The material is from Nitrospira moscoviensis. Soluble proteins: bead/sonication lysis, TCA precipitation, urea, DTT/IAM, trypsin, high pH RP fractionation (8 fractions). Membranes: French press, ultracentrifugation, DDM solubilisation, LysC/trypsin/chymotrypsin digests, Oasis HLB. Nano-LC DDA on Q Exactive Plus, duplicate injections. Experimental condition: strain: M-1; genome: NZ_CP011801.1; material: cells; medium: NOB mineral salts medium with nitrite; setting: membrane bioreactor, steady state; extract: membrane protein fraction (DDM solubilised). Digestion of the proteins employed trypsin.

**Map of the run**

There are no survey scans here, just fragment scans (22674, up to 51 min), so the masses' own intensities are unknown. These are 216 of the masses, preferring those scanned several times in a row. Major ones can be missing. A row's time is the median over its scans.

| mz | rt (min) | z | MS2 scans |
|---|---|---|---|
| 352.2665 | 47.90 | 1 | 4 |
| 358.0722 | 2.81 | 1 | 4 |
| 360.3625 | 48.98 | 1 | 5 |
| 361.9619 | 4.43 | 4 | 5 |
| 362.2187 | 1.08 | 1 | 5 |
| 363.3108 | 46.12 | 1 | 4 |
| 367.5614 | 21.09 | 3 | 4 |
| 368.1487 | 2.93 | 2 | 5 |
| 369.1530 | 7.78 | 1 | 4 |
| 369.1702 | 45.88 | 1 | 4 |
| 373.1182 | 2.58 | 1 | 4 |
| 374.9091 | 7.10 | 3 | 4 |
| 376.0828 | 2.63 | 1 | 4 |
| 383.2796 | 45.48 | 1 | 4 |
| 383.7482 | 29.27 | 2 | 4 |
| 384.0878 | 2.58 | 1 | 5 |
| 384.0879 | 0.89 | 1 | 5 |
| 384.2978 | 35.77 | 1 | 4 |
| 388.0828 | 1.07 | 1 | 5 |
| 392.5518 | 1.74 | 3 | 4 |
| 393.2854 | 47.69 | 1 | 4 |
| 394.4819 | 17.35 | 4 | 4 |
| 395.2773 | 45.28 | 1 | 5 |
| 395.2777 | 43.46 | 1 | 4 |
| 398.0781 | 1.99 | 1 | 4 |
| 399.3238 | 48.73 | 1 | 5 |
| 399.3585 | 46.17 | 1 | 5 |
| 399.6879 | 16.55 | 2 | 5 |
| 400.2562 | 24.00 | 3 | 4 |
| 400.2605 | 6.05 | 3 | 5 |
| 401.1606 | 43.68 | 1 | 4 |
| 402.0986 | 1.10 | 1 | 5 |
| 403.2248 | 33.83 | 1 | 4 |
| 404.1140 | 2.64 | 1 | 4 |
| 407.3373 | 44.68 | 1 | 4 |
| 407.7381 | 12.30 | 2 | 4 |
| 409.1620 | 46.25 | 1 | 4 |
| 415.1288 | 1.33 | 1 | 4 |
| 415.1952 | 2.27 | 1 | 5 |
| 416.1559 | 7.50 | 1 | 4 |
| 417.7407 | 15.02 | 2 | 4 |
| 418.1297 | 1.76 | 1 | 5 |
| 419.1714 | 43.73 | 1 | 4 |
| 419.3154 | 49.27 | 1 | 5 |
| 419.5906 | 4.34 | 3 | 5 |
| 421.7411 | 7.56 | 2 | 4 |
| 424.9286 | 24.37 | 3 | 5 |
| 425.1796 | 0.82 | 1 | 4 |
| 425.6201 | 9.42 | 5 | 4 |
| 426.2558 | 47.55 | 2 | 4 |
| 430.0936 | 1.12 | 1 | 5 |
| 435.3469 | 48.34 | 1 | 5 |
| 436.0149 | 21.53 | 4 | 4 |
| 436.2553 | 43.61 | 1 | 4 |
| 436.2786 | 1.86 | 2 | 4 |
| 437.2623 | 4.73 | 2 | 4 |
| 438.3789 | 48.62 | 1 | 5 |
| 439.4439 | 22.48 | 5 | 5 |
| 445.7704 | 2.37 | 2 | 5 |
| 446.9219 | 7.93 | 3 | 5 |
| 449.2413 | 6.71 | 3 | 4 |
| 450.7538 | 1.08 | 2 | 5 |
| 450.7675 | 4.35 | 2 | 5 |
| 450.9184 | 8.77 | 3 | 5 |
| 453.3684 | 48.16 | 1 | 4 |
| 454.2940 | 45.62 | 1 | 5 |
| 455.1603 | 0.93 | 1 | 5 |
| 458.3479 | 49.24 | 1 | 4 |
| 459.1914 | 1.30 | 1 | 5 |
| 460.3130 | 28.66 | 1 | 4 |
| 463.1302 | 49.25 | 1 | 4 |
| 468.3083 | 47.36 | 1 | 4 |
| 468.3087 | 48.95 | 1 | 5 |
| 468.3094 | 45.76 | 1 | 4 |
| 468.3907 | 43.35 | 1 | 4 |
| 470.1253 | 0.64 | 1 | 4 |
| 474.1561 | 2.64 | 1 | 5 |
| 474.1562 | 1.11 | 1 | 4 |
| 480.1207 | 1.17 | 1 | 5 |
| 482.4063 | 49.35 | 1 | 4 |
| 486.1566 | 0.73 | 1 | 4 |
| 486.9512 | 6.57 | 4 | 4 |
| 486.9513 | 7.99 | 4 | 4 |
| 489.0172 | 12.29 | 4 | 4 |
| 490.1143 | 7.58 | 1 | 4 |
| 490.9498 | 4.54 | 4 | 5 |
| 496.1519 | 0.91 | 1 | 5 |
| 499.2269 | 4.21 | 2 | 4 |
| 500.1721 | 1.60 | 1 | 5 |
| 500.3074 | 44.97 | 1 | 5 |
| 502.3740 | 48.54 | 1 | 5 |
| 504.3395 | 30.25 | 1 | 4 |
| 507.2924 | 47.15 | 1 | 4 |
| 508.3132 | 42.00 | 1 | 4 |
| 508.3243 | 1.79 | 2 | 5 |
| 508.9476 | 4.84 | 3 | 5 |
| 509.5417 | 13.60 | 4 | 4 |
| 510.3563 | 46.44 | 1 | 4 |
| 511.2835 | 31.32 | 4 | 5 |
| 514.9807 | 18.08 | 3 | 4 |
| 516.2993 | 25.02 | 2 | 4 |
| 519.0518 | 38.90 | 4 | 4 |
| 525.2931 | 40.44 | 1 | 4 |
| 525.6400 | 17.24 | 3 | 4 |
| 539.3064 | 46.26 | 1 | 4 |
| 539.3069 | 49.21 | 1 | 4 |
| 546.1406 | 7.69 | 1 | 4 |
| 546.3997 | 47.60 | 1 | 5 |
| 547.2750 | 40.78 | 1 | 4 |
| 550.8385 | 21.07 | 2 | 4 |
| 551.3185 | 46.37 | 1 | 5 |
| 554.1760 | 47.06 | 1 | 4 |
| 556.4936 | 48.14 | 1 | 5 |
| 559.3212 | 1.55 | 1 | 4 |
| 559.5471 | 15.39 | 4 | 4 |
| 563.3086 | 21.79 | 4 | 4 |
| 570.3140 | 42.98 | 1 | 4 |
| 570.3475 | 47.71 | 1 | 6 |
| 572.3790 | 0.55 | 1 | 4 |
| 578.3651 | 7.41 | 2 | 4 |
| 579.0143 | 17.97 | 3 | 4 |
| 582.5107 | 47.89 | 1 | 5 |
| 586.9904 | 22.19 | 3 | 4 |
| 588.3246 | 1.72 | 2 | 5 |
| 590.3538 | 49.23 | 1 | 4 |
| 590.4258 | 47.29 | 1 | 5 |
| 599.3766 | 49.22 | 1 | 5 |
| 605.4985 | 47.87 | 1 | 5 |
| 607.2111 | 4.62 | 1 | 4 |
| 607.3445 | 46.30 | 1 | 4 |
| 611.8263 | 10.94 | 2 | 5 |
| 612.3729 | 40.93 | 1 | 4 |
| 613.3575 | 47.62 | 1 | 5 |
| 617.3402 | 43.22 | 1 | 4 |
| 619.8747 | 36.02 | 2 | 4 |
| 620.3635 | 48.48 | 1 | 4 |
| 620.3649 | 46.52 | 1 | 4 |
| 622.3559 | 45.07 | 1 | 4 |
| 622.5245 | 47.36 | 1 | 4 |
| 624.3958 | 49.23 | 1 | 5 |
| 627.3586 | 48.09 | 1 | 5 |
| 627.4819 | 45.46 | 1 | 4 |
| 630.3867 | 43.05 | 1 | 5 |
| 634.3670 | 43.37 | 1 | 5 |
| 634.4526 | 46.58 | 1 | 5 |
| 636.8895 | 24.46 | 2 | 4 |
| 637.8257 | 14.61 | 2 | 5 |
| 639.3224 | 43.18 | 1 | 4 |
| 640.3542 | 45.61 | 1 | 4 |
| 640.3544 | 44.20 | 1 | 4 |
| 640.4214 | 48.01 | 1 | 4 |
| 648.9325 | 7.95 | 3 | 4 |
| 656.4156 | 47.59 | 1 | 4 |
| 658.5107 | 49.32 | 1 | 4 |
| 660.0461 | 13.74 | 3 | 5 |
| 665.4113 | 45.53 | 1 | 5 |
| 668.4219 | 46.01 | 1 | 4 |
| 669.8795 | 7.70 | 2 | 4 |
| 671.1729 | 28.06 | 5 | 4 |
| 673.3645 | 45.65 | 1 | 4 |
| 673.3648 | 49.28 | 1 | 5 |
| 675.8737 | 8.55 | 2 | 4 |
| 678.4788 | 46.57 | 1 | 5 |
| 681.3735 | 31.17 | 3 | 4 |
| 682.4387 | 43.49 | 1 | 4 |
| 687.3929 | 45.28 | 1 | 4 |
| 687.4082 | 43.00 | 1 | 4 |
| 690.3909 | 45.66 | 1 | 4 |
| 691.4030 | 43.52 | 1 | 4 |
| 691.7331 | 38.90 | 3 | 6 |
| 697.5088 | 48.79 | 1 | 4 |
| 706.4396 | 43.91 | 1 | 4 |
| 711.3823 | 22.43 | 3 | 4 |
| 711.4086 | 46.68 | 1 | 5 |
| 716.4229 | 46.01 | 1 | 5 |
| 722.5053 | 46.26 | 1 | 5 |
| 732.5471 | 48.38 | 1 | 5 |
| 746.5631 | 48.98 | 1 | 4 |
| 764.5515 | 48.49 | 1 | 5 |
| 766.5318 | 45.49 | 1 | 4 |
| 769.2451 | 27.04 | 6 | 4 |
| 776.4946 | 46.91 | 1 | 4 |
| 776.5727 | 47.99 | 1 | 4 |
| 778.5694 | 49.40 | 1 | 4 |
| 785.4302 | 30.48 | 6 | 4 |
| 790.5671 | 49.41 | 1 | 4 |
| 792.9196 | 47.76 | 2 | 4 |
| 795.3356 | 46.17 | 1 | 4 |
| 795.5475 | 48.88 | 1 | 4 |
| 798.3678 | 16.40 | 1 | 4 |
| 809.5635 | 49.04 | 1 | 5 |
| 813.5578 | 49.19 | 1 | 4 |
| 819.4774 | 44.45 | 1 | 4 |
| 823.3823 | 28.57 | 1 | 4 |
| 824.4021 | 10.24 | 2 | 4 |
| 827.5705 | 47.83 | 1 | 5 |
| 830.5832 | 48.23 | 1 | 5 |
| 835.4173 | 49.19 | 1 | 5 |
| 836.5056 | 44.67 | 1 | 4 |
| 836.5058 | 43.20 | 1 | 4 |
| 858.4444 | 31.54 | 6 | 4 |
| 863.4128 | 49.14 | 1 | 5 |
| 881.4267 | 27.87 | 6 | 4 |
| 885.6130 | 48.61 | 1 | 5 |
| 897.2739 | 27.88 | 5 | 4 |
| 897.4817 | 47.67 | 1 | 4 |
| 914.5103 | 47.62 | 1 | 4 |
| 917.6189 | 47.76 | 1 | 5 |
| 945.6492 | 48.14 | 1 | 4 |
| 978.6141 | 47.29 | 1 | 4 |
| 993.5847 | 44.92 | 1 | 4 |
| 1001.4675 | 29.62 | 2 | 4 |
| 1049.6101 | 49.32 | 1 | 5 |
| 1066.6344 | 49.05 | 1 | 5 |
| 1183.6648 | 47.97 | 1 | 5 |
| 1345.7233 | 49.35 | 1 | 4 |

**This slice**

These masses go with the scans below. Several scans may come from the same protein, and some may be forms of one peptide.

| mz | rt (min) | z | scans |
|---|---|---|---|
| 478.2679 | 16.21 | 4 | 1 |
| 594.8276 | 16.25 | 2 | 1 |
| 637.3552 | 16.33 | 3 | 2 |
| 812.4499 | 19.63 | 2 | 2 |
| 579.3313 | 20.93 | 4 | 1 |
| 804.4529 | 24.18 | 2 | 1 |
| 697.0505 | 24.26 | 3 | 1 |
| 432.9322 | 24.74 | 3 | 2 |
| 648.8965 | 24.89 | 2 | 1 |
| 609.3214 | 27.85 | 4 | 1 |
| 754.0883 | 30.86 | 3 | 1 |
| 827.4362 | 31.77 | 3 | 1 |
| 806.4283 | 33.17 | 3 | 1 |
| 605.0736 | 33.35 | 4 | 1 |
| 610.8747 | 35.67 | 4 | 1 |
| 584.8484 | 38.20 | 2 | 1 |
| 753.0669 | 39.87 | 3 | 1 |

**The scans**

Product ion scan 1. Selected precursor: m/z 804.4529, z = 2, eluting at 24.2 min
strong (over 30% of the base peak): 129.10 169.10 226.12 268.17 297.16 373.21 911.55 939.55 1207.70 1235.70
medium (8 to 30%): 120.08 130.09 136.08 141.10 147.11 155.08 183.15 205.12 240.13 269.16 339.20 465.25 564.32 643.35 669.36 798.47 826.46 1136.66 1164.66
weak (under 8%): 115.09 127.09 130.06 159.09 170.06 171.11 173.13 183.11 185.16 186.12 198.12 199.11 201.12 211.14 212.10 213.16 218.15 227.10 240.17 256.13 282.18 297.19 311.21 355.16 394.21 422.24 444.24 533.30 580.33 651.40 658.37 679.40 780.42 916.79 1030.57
Hits: {"VIARSMPALPGAAPAVS": 0.90}
From: NADH-quinone oxidoreductase, membrane subunit M (nuoM, A0A0K2G7P2)
Identified fragments: [(205.12, "y2"), (373.21, "y4"), (444.24, "y5"), (669.36, "y8"), (213.16, "b2"), (658.37, "b6"), (826.46, "b8"), (939.55, "b9"), (1164.66, "b12"), (1235.70, "b13"), (185.16, "a2"), (798.47, "a8"), (911.55, "a9"), (1136.66, "a12"), (1207.70, "a13"), (226.12, "int. PGA"), (240.13, "int. AAP"), (268.17, "int. LPG"), (282.18, "int. PAL"), (297.16, "int. PGAA"), (339.20, "int. ALPG"), (394.21, "int. PGAAP"), (465.25, "int. PGAAPA")]

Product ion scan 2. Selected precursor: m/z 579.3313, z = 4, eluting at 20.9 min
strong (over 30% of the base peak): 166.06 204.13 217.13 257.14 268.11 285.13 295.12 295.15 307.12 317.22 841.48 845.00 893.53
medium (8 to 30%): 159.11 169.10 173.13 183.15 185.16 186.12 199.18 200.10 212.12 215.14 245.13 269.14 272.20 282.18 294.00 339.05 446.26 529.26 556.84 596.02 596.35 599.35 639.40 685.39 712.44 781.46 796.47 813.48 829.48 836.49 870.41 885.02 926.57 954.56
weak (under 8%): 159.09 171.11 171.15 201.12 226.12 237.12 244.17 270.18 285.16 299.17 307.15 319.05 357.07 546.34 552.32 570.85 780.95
Hits: {"FHPFPPSNLQLIQRRPAPAK": 0.90}
From: Response regulatory domain-containing protein (NITMOv2_3912, A0A0K2GH57)
Identified fragments: [(639.40, "y6"), (796.47, "y14^2"), (845.00, "y15^2"), (893.53, "y16^2"), (596.02, "y16^3"), (285.13, "b2"), (529.26, "b4"), (201.12, "y2-NH3"), (836.49, "y15-NH3^2"), (885.02, "y16-NH3^2"), (257.14, "a2"), (596.35, "y16^3+i")]

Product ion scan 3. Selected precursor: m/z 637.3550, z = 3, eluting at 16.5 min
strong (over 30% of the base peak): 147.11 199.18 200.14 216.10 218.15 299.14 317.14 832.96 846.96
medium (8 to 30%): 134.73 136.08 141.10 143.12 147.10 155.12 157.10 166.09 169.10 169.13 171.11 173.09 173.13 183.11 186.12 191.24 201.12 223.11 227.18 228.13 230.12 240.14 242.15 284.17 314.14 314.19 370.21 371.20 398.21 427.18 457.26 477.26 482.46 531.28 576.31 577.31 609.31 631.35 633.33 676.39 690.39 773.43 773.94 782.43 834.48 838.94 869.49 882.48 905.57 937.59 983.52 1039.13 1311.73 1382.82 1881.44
Hits: {"VAEAERRLQVGGLPSEAK": 0.90}
From: ATP synthase epsilon chain (atpC, A0A0K2G708)
Identified fragments: [(147.11, "y1"), (218.15, "y2"), (531.28, "y5"), (171.11, "b2"), (371.20, "b4"), (690.39, "b13^2"), (782.43, "b15^2"), (846.96, "b16^2"), (882.48, "b17^2"), (200.14, "y2-H2O"), (201.12, "y2-NH3"), (398.21, "b7-NH3^2"), (773.43, "b15-H2O^2"), (143.12, "a2"), (631.35, "prec-H2O^3"), (228.13, "int. GGL"), (314.14, "int. PSE")]

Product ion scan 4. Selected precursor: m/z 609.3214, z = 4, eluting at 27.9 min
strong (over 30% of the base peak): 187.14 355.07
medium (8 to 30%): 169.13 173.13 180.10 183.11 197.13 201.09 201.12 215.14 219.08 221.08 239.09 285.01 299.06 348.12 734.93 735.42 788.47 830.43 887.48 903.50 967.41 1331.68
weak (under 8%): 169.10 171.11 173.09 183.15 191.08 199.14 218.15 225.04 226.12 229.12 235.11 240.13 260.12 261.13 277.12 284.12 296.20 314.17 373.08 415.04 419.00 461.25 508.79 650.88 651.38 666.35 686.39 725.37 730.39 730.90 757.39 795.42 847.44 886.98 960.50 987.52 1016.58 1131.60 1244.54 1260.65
Hits: {"VTIM[Oxidation]AEIAEKAEDIDIERATAK as its M+1 isotope": 0.99}
From: ATP synthase epsilon chain (atpC, A0A0K2G708)
Identified fragments: [(218.15, "y2"), (788.47, "y7"), (903.50, "y8"), (1016.58, "y9"), (508.79, "y9^2"), (1131.60, "y10"), (1260.65, "y11"), (1331.68, "y12"), (666.35, "y12^2"), (730.39, "y13^2"), (830.43, "y15^2"), (886.98, "y16^2"), (201.12, "b2"), (461.25, "b4"), (183.11, "b2-H2O"), (296.20, "b3-H2O"), (173.13, "a2"), (314.17, "int. AEI"), (348.12, "int. M[Oxidation]AE"), (730.90, "y13^2+i"), (887.48, "y16^2+i")]

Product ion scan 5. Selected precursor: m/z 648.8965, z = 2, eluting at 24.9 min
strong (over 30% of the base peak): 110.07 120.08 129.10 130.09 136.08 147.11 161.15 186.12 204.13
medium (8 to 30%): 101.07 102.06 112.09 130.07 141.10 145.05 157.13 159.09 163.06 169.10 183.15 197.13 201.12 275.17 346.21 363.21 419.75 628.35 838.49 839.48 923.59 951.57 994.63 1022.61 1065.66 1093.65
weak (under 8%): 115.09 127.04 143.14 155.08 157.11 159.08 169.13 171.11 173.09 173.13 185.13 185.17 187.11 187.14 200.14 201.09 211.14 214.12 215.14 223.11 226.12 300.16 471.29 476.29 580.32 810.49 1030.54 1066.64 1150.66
Hits: {"RPGLFGPLLAAGK": 0.99}
From: Putative 2-hydroxy-6-ketonona-2,4-dienedioate hydrolase (NITMOv2_1094, A0A0K2G9B0)
Identified fragments: [(147.11, "y1"), (204.13, "y2"), (275.17, "y3"), (346.21, "y4"), (628.35, "b6"), (363.21, "b7^2"), (838.49, "b8"), (419.75, "b8^2"), (951.57, "b9"), (476.29, "b9^2"), (1022.61, "b10"), (1093.65, "b11"), (1150.66, "b12"), (129.10, "y1-H2O"), (130.09, "y1-NH3"), (186.12, "y2-H2O"), (187.11, "y2-NH3"), (923.59, "a9"), (1065.66, "a11"), (112.09, "immonium R-NH3"), (120.08, "immonium F")]

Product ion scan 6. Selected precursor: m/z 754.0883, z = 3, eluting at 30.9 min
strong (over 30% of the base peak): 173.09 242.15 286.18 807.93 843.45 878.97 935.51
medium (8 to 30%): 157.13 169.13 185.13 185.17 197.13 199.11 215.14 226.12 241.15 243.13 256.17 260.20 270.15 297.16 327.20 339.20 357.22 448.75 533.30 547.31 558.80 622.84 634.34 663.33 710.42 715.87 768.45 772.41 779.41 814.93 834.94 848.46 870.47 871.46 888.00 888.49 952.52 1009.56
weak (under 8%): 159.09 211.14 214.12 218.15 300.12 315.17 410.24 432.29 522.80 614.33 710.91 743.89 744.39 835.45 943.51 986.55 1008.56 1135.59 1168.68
Hits: {"AAVIEGAQRLLASETISGTELK as its M+3 isotope": 0.90}
From: ATP-dependent zinc metalloprotease FtsH (ftsH, A0A0K2GHB2)
Identified fragments: [(260.20, "y2"), (547.31, "y5"), (634.34, "y6"), (848.46, "y8"), (1135.59, "y11"), (1008.56, "y19^2"), (242.15, "b3"), (448.75, "b9^2"), (878.97, "y17-NH3^2"), (943.51, "y18-NH3^2")]

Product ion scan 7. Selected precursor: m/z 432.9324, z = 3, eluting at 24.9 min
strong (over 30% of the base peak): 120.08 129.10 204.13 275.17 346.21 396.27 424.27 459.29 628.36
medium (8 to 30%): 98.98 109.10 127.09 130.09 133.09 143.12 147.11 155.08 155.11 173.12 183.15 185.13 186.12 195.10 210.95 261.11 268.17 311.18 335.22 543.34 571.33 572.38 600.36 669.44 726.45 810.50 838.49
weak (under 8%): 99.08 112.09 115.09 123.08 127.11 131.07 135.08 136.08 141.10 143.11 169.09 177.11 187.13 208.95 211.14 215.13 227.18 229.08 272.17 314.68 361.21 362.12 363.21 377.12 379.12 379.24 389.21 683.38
The same neutral mass as scan 5, at another charge and at about the same time. Recurring here: scan 5's b6, b7^2, b8, y1, y2, y3 and y4.
Hits: {"RPGLFGPLLAAGK": 0.99}
From: Putative 2-hydroxy-6-ketonona-2,4-dienedioate hydrolase (NITMOv2_1094, A0A0K2G9B0)
Identified fragments: [(147.11, "y1"), (204.13, "y2"), (275.17, "y3"), (346.21, "y4"), (459.29, "y5"), (572.38, "y6"), (669.44, "y7"), (335.22, "y7^2"), (726.45, "y8"), (311.18, "b3"), (424.27, "b4"), (571.33, "b5"), (628.36, "b6"), (314.68, "b6^2"), (363.21, "b7^2"), (838.49, "b8"), (129.10, "y1-H2O"), (130.09, "y1-NH3"), (186.12, "y2-H2O"), (396.27, "a4"), (543.34, "a5"), (600.36, "a6"), (810.50, "a8"), (127.09, "int. PG-CO"), (155.08, "int. PG"), (183.15, "int. PL-CO"), (185.13, "int. LA"), (211.14, "int. PL"), (227.18, "int. LL"), (268.17, "int. PGL"), (112.09, "immonium R-NH3"), (120.08, "immonium F")]

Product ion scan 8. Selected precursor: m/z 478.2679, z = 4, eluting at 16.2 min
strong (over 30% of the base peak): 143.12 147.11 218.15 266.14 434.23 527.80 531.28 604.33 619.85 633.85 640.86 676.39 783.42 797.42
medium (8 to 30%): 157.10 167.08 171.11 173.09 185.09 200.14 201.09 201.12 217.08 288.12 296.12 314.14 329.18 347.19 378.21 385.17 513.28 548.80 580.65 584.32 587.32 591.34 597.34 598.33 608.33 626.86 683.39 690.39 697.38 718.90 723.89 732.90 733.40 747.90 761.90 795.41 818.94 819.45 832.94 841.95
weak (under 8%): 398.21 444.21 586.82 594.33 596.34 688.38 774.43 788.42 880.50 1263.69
The same neutral mass as scan 3, at another charge and at about the same time. The peaks in common include that scan's b2, b13^2, y1, y2 and y5.
Hits: {"VAEAERRLQVGGLPSEAK": 0.90}
From: ATP synthase epsilon chain (atpC, A0A0K2G708)
Identified fragments: [(147.11, "y1"), (218.15, "y2"), (347.19, "y3"), (434.23, "y4"), (531.28, "y5"), (266.14, "y5^2"), (580.65, "y16^3"), (604.33, "y17^3"), (171.11, "b2"), (633.85, "b12^2"), (690.39, "b13^2"), (200.14, "y2-H2O"), (201.12, "y2-NH3"), (329.18, "y3-H2O"), (795.41, "b7-NH3"), (398.21, "b7-NH3^2"), (596.34, "b11-H2O^2"), (143.12, "a2"), (157.10, "int. VG"), (167.08, "int. PS-H2O"), (173.09, "int. AE-CO"), (185.09, "int. PS"), (201.09, "int. AE"), (217.08, "int. SE"), (288.12, "int. SEA"), (296.12, "int. PSE-H2O"), (314.14, "int. PSE"), (385.17, "int. PSEA")]

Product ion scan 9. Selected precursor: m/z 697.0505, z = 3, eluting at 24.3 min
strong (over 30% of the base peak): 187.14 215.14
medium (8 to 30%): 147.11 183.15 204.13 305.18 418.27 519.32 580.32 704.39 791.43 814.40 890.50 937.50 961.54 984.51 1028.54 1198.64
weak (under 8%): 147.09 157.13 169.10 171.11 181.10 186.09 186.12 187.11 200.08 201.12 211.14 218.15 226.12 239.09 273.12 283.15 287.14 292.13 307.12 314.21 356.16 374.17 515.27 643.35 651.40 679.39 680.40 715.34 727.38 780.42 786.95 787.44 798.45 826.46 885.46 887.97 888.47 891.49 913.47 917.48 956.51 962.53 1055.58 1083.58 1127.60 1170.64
Hits: {"TLVSDGRVAEVAVSGQTLTGK as its M+1 isotope": 0.99}
From: ATP-dependent zinc metalloprotease FtsH (ftsH, A0A0K2GHB2)
Identified fragments: [(147.11, "y1"), (204.13, "y2"), (305.18, "y3"), (418.27, "y4"), (519.32, "y5"), (704.39, "y7"), (791.43, "y8"), (890.50, "y9"), (961.54, "y10"), (786.95, "y16^2"), (887.97, "y18^2"), (937.50, "y19^2"), (215.14, "b2"), (314.21, "b3"), (1028.54, "b10"), (1127.60, "b11"), (1198.64, "b12"), (186.12, "y2-H2O"), (187.11, "y2-NH3"), (201.12, "y4-NH3^2"), (187.14, "a2"), (1170.64, "a12"), (171.11, "int. VA"), (186.09, "int. GQ"), (273.12, "int. SGQ"), (287.14, "int. GQT"), (374.17, "int. SGQT"), (888.47, "y18^2+i")]

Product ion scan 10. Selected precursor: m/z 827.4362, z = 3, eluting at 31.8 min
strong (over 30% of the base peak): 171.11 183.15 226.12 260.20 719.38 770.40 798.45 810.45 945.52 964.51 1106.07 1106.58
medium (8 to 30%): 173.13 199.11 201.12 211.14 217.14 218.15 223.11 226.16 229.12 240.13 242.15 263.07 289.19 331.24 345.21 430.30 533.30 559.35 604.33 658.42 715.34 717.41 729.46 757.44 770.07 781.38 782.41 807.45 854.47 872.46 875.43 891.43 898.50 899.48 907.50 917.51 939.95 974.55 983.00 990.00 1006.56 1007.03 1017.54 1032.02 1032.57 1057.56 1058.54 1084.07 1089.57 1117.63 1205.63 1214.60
Hits: {"VAPPGLSRVFYSDDGSTAVEVALK as its M+2 isotope": 0.99}
From: Adenosylmethionine-8-amino-7-oxononanoate aminotransferase (bioA, A0A0K2GFS8)
Identified fragments: [(260.20, "y2"), (331.24, "y3"), (430.30, "y4"), (559.35, "y5"), (658.42, "y6"), (729.46, "y7"), (917.51, "y9"), (974.55, "y10"), (1089.57, "y11"), (1057.56, "y20^2"), (1106.07, "y21^2"), (171.11, "b2"), (781.38, "b15^2"), (875.43, "b17^2"), (1106.58, "y21^2+i")]

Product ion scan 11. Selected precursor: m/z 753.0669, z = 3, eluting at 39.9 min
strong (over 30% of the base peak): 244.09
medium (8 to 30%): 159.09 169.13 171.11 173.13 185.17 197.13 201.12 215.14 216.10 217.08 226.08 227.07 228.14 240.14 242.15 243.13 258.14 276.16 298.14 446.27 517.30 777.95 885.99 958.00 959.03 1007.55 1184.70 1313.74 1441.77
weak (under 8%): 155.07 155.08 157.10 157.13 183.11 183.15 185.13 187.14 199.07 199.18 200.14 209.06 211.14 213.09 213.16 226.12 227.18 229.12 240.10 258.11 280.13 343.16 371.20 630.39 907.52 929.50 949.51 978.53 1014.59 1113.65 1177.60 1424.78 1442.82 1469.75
Hits: {"DQVGSSELQEAVERVIAGLEK": 0.90}
From: ATP-dependent zinc metalloprotease FtsH (ftsH, A0A0K2GHB2)
Identified fragments: [(276.16, "y2"), (446.27, "y4"), (517.30, "y5"), (630.39, "y6"), (1014.59, "y9"), (1113.65, "y10"), (1184.70, "y11"), (1313.74, "y12"), (777.95, "y14^2"), (885.99, "y16^2"), (929.50, "y17^2"), (958.00, "y18^2"), (1007.55, "y19^2"), (244.09, "b2"), (343.16, "b3"), (258.14, "y2-H2O"), (1424.78, "y13-NH3"), (949.51, "y18-NH3^2"), (226.08, "b2-H2O"), (227.07, "b2-NH3"), (216.10, "a2"), (157.10, "int. VG"), (157.13, "int. IA-CO"), (171.11, "int. AV"), (185.13, "int. IA"), (185.17, "int. VI-CO"), (199.07, "int. SE-H2O"), (200.14, "int. QV-CO"), (201.12, "int. VE-CO"), (213.16, "int. VI"), (215.14, "int. EL-CO"), (217.08, "int. SE"), (228.14, "int. QV"), (229.12, "int. VE"), (240.10, "int. QE-H2O"), (242.15, "int. LQ"), (243.13, "int. EL"), (258.11, "int. QE")]

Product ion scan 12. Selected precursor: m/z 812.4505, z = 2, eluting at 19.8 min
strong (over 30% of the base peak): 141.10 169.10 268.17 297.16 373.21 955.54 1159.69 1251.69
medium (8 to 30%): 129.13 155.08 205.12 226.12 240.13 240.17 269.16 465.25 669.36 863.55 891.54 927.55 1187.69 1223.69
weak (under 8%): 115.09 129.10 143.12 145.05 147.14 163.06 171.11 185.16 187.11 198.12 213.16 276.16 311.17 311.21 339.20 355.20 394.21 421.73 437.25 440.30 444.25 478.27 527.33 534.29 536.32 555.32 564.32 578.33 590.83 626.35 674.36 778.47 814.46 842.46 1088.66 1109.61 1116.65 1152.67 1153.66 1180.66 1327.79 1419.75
Against scan 1, the neutral mass is about 16.00 Da heavier. Shared peaks include that scan's b2, y2, y4, y5 and y8. Shifted by that mass: scan 1's b6 to 674.36, b8 to 842.46, b9 to 955.54, b12 to 1180.66, b13 to 1251.69.
Hits: {"VIARSM[Oxidation]PALPGAAPAVS": 0.99}
From: NADH-quinone oxidoreductase, membrane subunit M (nuoM, A0A0K2G7P2)
Identified fragments: [(205.12, "y2"), (276.16, "y3"), (373.21, "y4"), (444.25, "y5"), (669.36, "y8"), (213.16, "b2"), (440.30, "b4"), (527.33, "b5"), (674.36, "b6"), (842.46, "b8"), (421.73, "b8^2"), (955.54, "b9"), (478.27, "b9^2"), (1109.61, "b11"), (555.32, "b11^2"), (1180.66, "b12"), (590.83, "b12^2"), (1251.69, "b13"), (626.35, "b13^2"), (187.11, "y2-H2O"), (355.20, "y4-H2O"), (891.54, "b9-CH4SO"), (1116.65, "b12-CH4SO"), (1187.69, "b13-CH4SO"), (185.16, "a2"), (814.46, "a8"), (927.55, "a9"), (1223.69, "a13"), (226.12, "int. PGA"), (240.13, "int. AAP"), (268.17, "int. LPG"), (297.16, "int. PGAA"), (339.20, "int. ALPG"), (394.21, "int. PGAAP"), (465.25, "int. PGAAPA")]

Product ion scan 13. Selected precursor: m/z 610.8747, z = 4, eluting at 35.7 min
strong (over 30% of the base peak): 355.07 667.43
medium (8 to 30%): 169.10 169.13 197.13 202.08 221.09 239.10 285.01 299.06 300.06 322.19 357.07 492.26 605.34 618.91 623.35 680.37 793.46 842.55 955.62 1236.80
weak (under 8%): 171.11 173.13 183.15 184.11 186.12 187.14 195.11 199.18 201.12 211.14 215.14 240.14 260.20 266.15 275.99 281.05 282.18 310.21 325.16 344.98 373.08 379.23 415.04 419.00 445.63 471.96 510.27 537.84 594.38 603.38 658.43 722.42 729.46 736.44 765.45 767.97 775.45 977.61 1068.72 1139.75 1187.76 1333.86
Hits: {"IAHSTLLGLSNPPAILLARELIK": 0.99}
From: Adenosylmethionine-8-amino-7-oxononanoate aminotransferase (bioA, A0A0K2GFS8)
Identified fragments: [(260.20, "y2"), (187.14, "y3^2"), (658.43, "y5"), (729.46, "y6"), (842.55, "y7"), (955.62, "y8"), (1068.72, "y9"), (1139.75, "y10"), (1236.80, "y11"), (618.91, "y11^2"), (1333.86, "y12"), (667.43, "y12^2"), (767.97, "y14^2"), (322.19, "b3"), (510.27, "b5"), (623.35, "b6"), (736.44, "b7"), (793.46, "b8"), (765.45, "b22^3"), (492.26, "b5-H2O"), (605.34, "b6-H2O"), (775.45, "b8-H2O"), (266.15, "int. PPA"), (282.18, "int. PAI"), (379.23, "int. PPAI")]

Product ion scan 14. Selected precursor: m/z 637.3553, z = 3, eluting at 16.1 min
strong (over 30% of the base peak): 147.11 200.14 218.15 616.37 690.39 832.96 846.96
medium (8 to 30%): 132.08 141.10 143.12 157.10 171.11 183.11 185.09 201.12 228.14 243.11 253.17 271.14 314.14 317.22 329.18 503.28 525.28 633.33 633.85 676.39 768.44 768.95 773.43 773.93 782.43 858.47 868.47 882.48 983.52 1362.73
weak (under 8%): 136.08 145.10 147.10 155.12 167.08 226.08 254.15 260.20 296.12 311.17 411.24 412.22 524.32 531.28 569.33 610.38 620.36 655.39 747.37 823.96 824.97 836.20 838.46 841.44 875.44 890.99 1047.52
The same precursor as scan 3 and at about the same time. Recurring here: that scan's b2, b13^2, b15^2, b16^2, b17^2, y1, y2 and y5.
Hits: {"VAEAERRLQVGGLPSEAK": 0.90}
From: ATP synthase epsilon chain (atpC, A0A0K2G708)
Identified fragments: [(147.11, "y1"), (218.15, "y2"), (531.28, "y5"), (171.11, "b2"), (633.85, "b12^2"), (690.39, "b13^2"), (782.43, "b15^2"), (846.96, "b16^2"), (882.48, "b17^2"), (200.14, "y2-H2O"), (201.12, "y2-NH3"), (329.18, "y3-H2O"), (1362.73, "b13-NH3"), (773.43, "b15-H2O^2"), (773.93, "b15-NH3^2"), (143.12, "a2"), (157.10, "int. VG"), (167.08, "int. PS-H2O"), (185.09, "int. PS"), (228.14, "int. QV"), (296.12, "int. PSE-H2O"), (314.14, "int. PSE")]

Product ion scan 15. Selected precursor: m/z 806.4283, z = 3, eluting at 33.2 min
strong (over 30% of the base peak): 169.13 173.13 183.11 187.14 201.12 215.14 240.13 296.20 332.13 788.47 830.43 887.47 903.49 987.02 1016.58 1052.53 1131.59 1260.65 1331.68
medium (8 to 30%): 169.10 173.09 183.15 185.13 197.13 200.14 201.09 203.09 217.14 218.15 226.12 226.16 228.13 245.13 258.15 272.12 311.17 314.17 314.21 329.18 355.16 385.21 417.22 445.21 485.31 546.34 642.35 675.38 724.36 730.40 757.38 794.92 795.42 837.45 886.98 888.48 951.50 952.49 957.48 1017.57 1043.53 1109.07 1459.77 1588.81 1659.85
Hits: {"VTIMAEIAEKAEDIDIERATAK": 0.99}
From: ATP synthase epsilon chain (atpC, A0A0K2G708)
Identified fragments: [(218.15, "y2"), (546.34, "y5"), (675.38, "y6"), (788.47, "y7"), (903.49, "y8"), (1016.58, "y9"), (1131.59, "y10"), (1260.65, "y11"), (1331.68, "y12"), (1459.77, "y13"), (730.40, "y13^2"), (1588.81, "y14"), (794.92, "y14^2"), (1659.85, "y15"), (830.43, "y15^2"), (886.98, "y16^2"), (951.50, "y17^2"), (987.02, "y18^2"), (1052.53, "y19^2"), (1109.07, "y20^2"), (201.12, "b2"), (314.21, "b3"), (200.14, "y2-H2O"), (329.18, "y6-H2O^2"), (1043.53, "y19-H2O^2"), (183.11, "b2-H2O"), (296.20, "b3-H2O"), (173.13, "a2"), (173.09, "int. AT"), (185.13, "int. IA"), (187.14, "int. TI-CO"), (197.13, "int. TI-H2O"), (201.09, "int. AE"), (203.09, "int. MA"), (215.14, "int. TI"), (217.14, "int. IM-CO"), (240.13, "int. EK-H2O"), (245.13, "int. IM"), (258.15, "int. EK"), (314.17, "int. AEI"), (332.13, "int. MAE"), (417.22, "int. TIMA"), (445.21, "int. IMAE"), (795.42, "y14^2+i")]

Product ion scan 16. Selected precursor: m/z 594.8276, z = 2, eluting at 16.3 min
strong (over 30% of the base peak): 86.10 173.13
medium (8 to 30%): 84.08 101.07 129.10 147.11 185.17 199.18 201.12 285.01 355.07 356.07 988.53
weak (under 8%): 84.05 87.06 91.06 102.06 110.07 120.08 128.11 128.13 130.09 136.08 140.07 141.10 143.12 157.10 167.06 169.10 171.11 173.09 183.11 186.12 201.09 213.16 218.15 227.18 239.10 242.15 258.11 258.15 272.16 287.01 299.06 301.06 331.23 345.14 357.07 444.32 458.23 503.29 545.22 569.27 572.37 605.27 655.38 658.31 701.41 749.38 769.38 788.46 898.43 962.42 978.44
Hits: {"TVAESEQLLAK": 0.99}
From: DUF948 domain-containing protein (NITMOv2_3431, A0A0K2GFT8)
Identified fragments: [(147.11, "y1"), (218.15, "y2"), (331.23, "y3"), (444.32, "y4"), (572.37, "y5"), (788.46, "y7"), (988.53, "y9"), (201.12, "b2"), (272.16, "b3"), (129.10, "y1-H2O"), (130.09, "y1-NH3"), (183.11, "b2-H2O"), (173.13, "a2"), (143.12, "int. VA-CO"), (171.11, "int. VA"), (173.09, "int. AE-CO"), (199.18, "int. LL-CO"), (201.09, "int. AE"), (227.18, "int. LL"), (242.15, "int. QL"), (258.11, "int. EQ"), (345.14, "int. SEQ"), (84.05, "immonium E-H2O"), (84.08, "immonium K-NH3"), (86.10, "immonium L/I"), (101.07, "immonium Q"), (102.06, "immonium E")]

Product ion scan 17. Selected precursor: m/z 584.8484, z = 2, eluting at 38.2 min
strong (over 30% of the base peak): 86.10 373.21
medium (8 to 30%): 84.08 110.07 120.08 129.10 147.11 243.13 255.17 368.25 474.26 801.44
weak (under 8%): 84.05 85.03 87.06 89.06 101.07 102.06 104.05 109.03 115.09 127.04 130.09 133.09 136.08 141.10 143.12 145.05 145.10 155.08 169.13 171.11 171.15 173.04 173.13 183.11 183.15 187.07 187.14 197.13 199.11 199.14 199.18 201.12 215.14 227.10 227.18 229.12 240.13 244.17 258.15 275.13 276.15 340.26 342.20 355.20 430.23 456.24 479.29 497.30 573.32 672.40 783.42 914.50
Hits: {"[Formyl]-ILLEVVTPEK": 0.90}
From: ATP synthase epsilon chain (atpC, A0A0K2G708)
Identified fragments: [(147.11, "y1"), (276.15, "y2"), (373.21, "y3"), (474.26, "y4"), (573.32, "y5"), (672.40, "y6"), (801.44, "y7"), (255.17, "b2"), (368.25, "b3"), (497.30, "b4"), (129.10, "y1-H2O"), (130.09, "y1-NH3"), (258.15, "y2-H2O"), (355.20, "y3-H2O"), (456.24, "y4-H2O"), (783.42, "y7-H2O"), (479.29, "b4-H2O"), (227.18, "a2"), (340.26, "a3"), (171.11, "int. TP-CO"), (171.15, "int. VV-CO"), (173.13, "int. VT-CO"), (183.11, "int. VT-H2O"), (199.11, "int. TP"), (199.14, "int. VV"), (201.12, "int. VT"), (215.14, "int. LE-CO"), (227.10, "int. PE"), (229.12, "int. EV"), (243.13, "int. LE"), (342.20, "int. LEV"), (84.05, "immonium E-H2O"), (84.08, "immonium K-NH3"), (86.10, "immonium L/I"), (102.06, "immonium E")]

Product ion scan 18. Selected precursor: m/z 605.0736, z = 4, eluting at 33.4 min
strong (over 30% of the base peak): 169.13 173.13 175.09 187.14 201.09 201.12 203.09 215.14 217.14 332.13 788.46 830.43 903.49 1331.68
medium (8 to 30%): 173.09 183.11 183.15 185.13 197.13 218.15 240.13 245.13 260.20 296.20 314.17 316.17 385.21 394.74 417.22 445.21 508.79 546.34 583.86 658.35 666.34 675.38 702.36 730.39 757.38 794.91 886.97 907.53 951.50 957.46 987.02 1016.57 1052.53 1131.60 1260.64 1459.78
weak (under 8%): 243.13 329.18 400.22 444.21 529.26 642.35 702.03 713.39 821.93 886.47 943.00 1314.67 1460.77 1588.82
Same neutral mass as scan 15, at another charge and at about the same time. Recurring here: that scan's y13^2, y14, y14^2, y15^2, y16^2, y17^2, y18^2 and y19^2.
Hits: {"VTIMAEIAEKAEDIDIERATAK": 0.99}
From: ATP synthase epsilon chain (atpC, A0A0K2G708)
Identified fragments: [(218.15, "y2"), (546.34, "y5"), (675.38, "y6"), (788.46, "y7"), (394.74, "y7^2"), (903.49, "y8"), (1016.57, "y9"), (508.79, "y9^2"), (1131.60, "y10"), (1260.64, "y11"), (1331.68, "y12"), (666.34, "y12^2"), (1459.78, "y13"), (730.39, "y13^2"), (1588.82, "y14"), (794.91, "y14^2"), (830.43, "y15^2"), (886.97, "y16^2"), (951.50, "y17^2"), (987.02, "y18^2"), (658.35, "y18^3"), (1052.53, "y19^2"), (702.03, "y19^3"), (201.12, "b2"), (886.47, "y8-NH3"), (1314.67, "y12-NH3"), (183.11, "b2-H2O"), (296.20, "b3-H2O"), (173.13, "a2"), (173.09, "int. AT"), (175.09, "int. MA-CO"), (185.13, "int. IA"), (187.14, "int. TI-CO"), (197.13, "int. TI-H2O"), (201.09, "int. AE"), (203.09, "int. MA"), (215.14, "int. TI"), (217.14, "int. IM-CO"), (243.13, "int. EI"), (245.13, "int. IM"), (314.17, "int. AEI"), (316.17, "int. IMA"), (329.18, "int. AEK"), (332.13, "int. MAE"), (385.21, "int. AEIA"), (400.22, "int. AEKA"), (417.22, "int. TIMA"), (445.21, "int. IMAE")]

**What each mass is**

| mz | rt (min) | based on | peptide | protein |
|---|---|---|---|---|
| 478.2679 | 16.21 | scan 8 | VAEAERRLQVGGLPSEAK | atpC |
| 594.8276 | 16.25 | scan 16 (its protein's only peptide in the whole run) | TVAESEQLLAK | DUF948 domain-containing protein (A0A0K2GFT8) (rests on one peptide) |
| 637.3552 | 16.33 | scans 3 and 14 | VAEAERRLQVGGLPSEAK | atpC |
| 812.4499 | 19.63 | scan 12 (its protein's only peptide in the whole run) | VIARSM[Oxidation]PALPGAAPAVS | nuoM (rests on one peptide) |
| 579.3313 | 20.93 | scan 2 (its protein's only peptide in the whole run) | FHPFPPSNLQLIQRRPAPAK | Response regulatory domain-containing protein (A0A0K2GH57) (rests on one peptide) |
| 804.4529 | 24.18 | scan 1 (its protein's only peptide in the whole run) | VIARSMPALPGAAPAVS | nuoM (rests on one peptide) |
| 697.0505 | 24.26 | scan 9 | TLVSDGRVAEVAVSGQTLTGK as its M+1 isotope | ftsH |
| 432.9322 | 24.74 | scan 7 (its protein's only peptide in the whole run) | RPGLFGPLLAAGK | Putative 2-hydroxy-6-ketonona-2,4-dienedioate hydrolase (A0A0K2G9B0) (rests on one peptide) |
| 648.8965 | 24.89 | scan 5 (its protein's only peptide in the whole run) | RPGLFGPLLAAGK | Putative 2-hydroxy-6-ketonona-2,4-dienedioate hydrolase (A0A0K2G9B0) (rests on one peptide) |
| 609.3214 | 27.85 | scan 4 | VTIM[Oxidation]AEIAEKAEDIDIERATAK as its M+1 isotope | atpC |
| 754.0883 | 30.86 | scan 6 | AAVIEGAQRLLASETISGTELK as its M+3 isotope | ftsH |
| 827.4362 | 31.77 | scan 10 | VAPPGLSRVFYSDDGSTAVEVALK as its M+2 isotope | bioA |
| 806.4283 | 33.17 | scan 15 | VTIMAEIAEKAEDIDIERATAK | atpC |
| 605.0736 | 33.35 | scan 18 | VTIMAEIAEKAEDIDIERATAK | atpC |
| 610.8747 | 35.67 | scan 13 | IAHSTLLGLSNPPAILLARELIK | bioA |
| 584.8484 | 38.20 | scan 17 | [Formyl]-ILLEVVTPEK | atpC |
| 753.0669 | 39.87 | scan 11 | DQVGSSELQEAVERVIAGLEK | ftsH |

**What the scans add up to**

- Scans 3, 4, 8, 14, 15, 17 and 18: 3 peptides of ATP synthase epsilon chain (atpC, A0A0K2G708). These scans cover residues 5-14 and 76-115 of its 141 residues.
- Scans 6, 9 and 11: 3 peptides of ATP-dependent zinc metalloprotease FtsH (ftsH, A0A0K2GHB2). These scans cover residues 42-62, 383-403 and 574-595 of its 601 residues.
- Scans 10 and 13: 2 peptides of Adenosylmethionine-8-amino-7-oxononanoate aminotransferase (bioA, A0A0K2GFS8). These scans cover residues 82-128 of its 455 residues.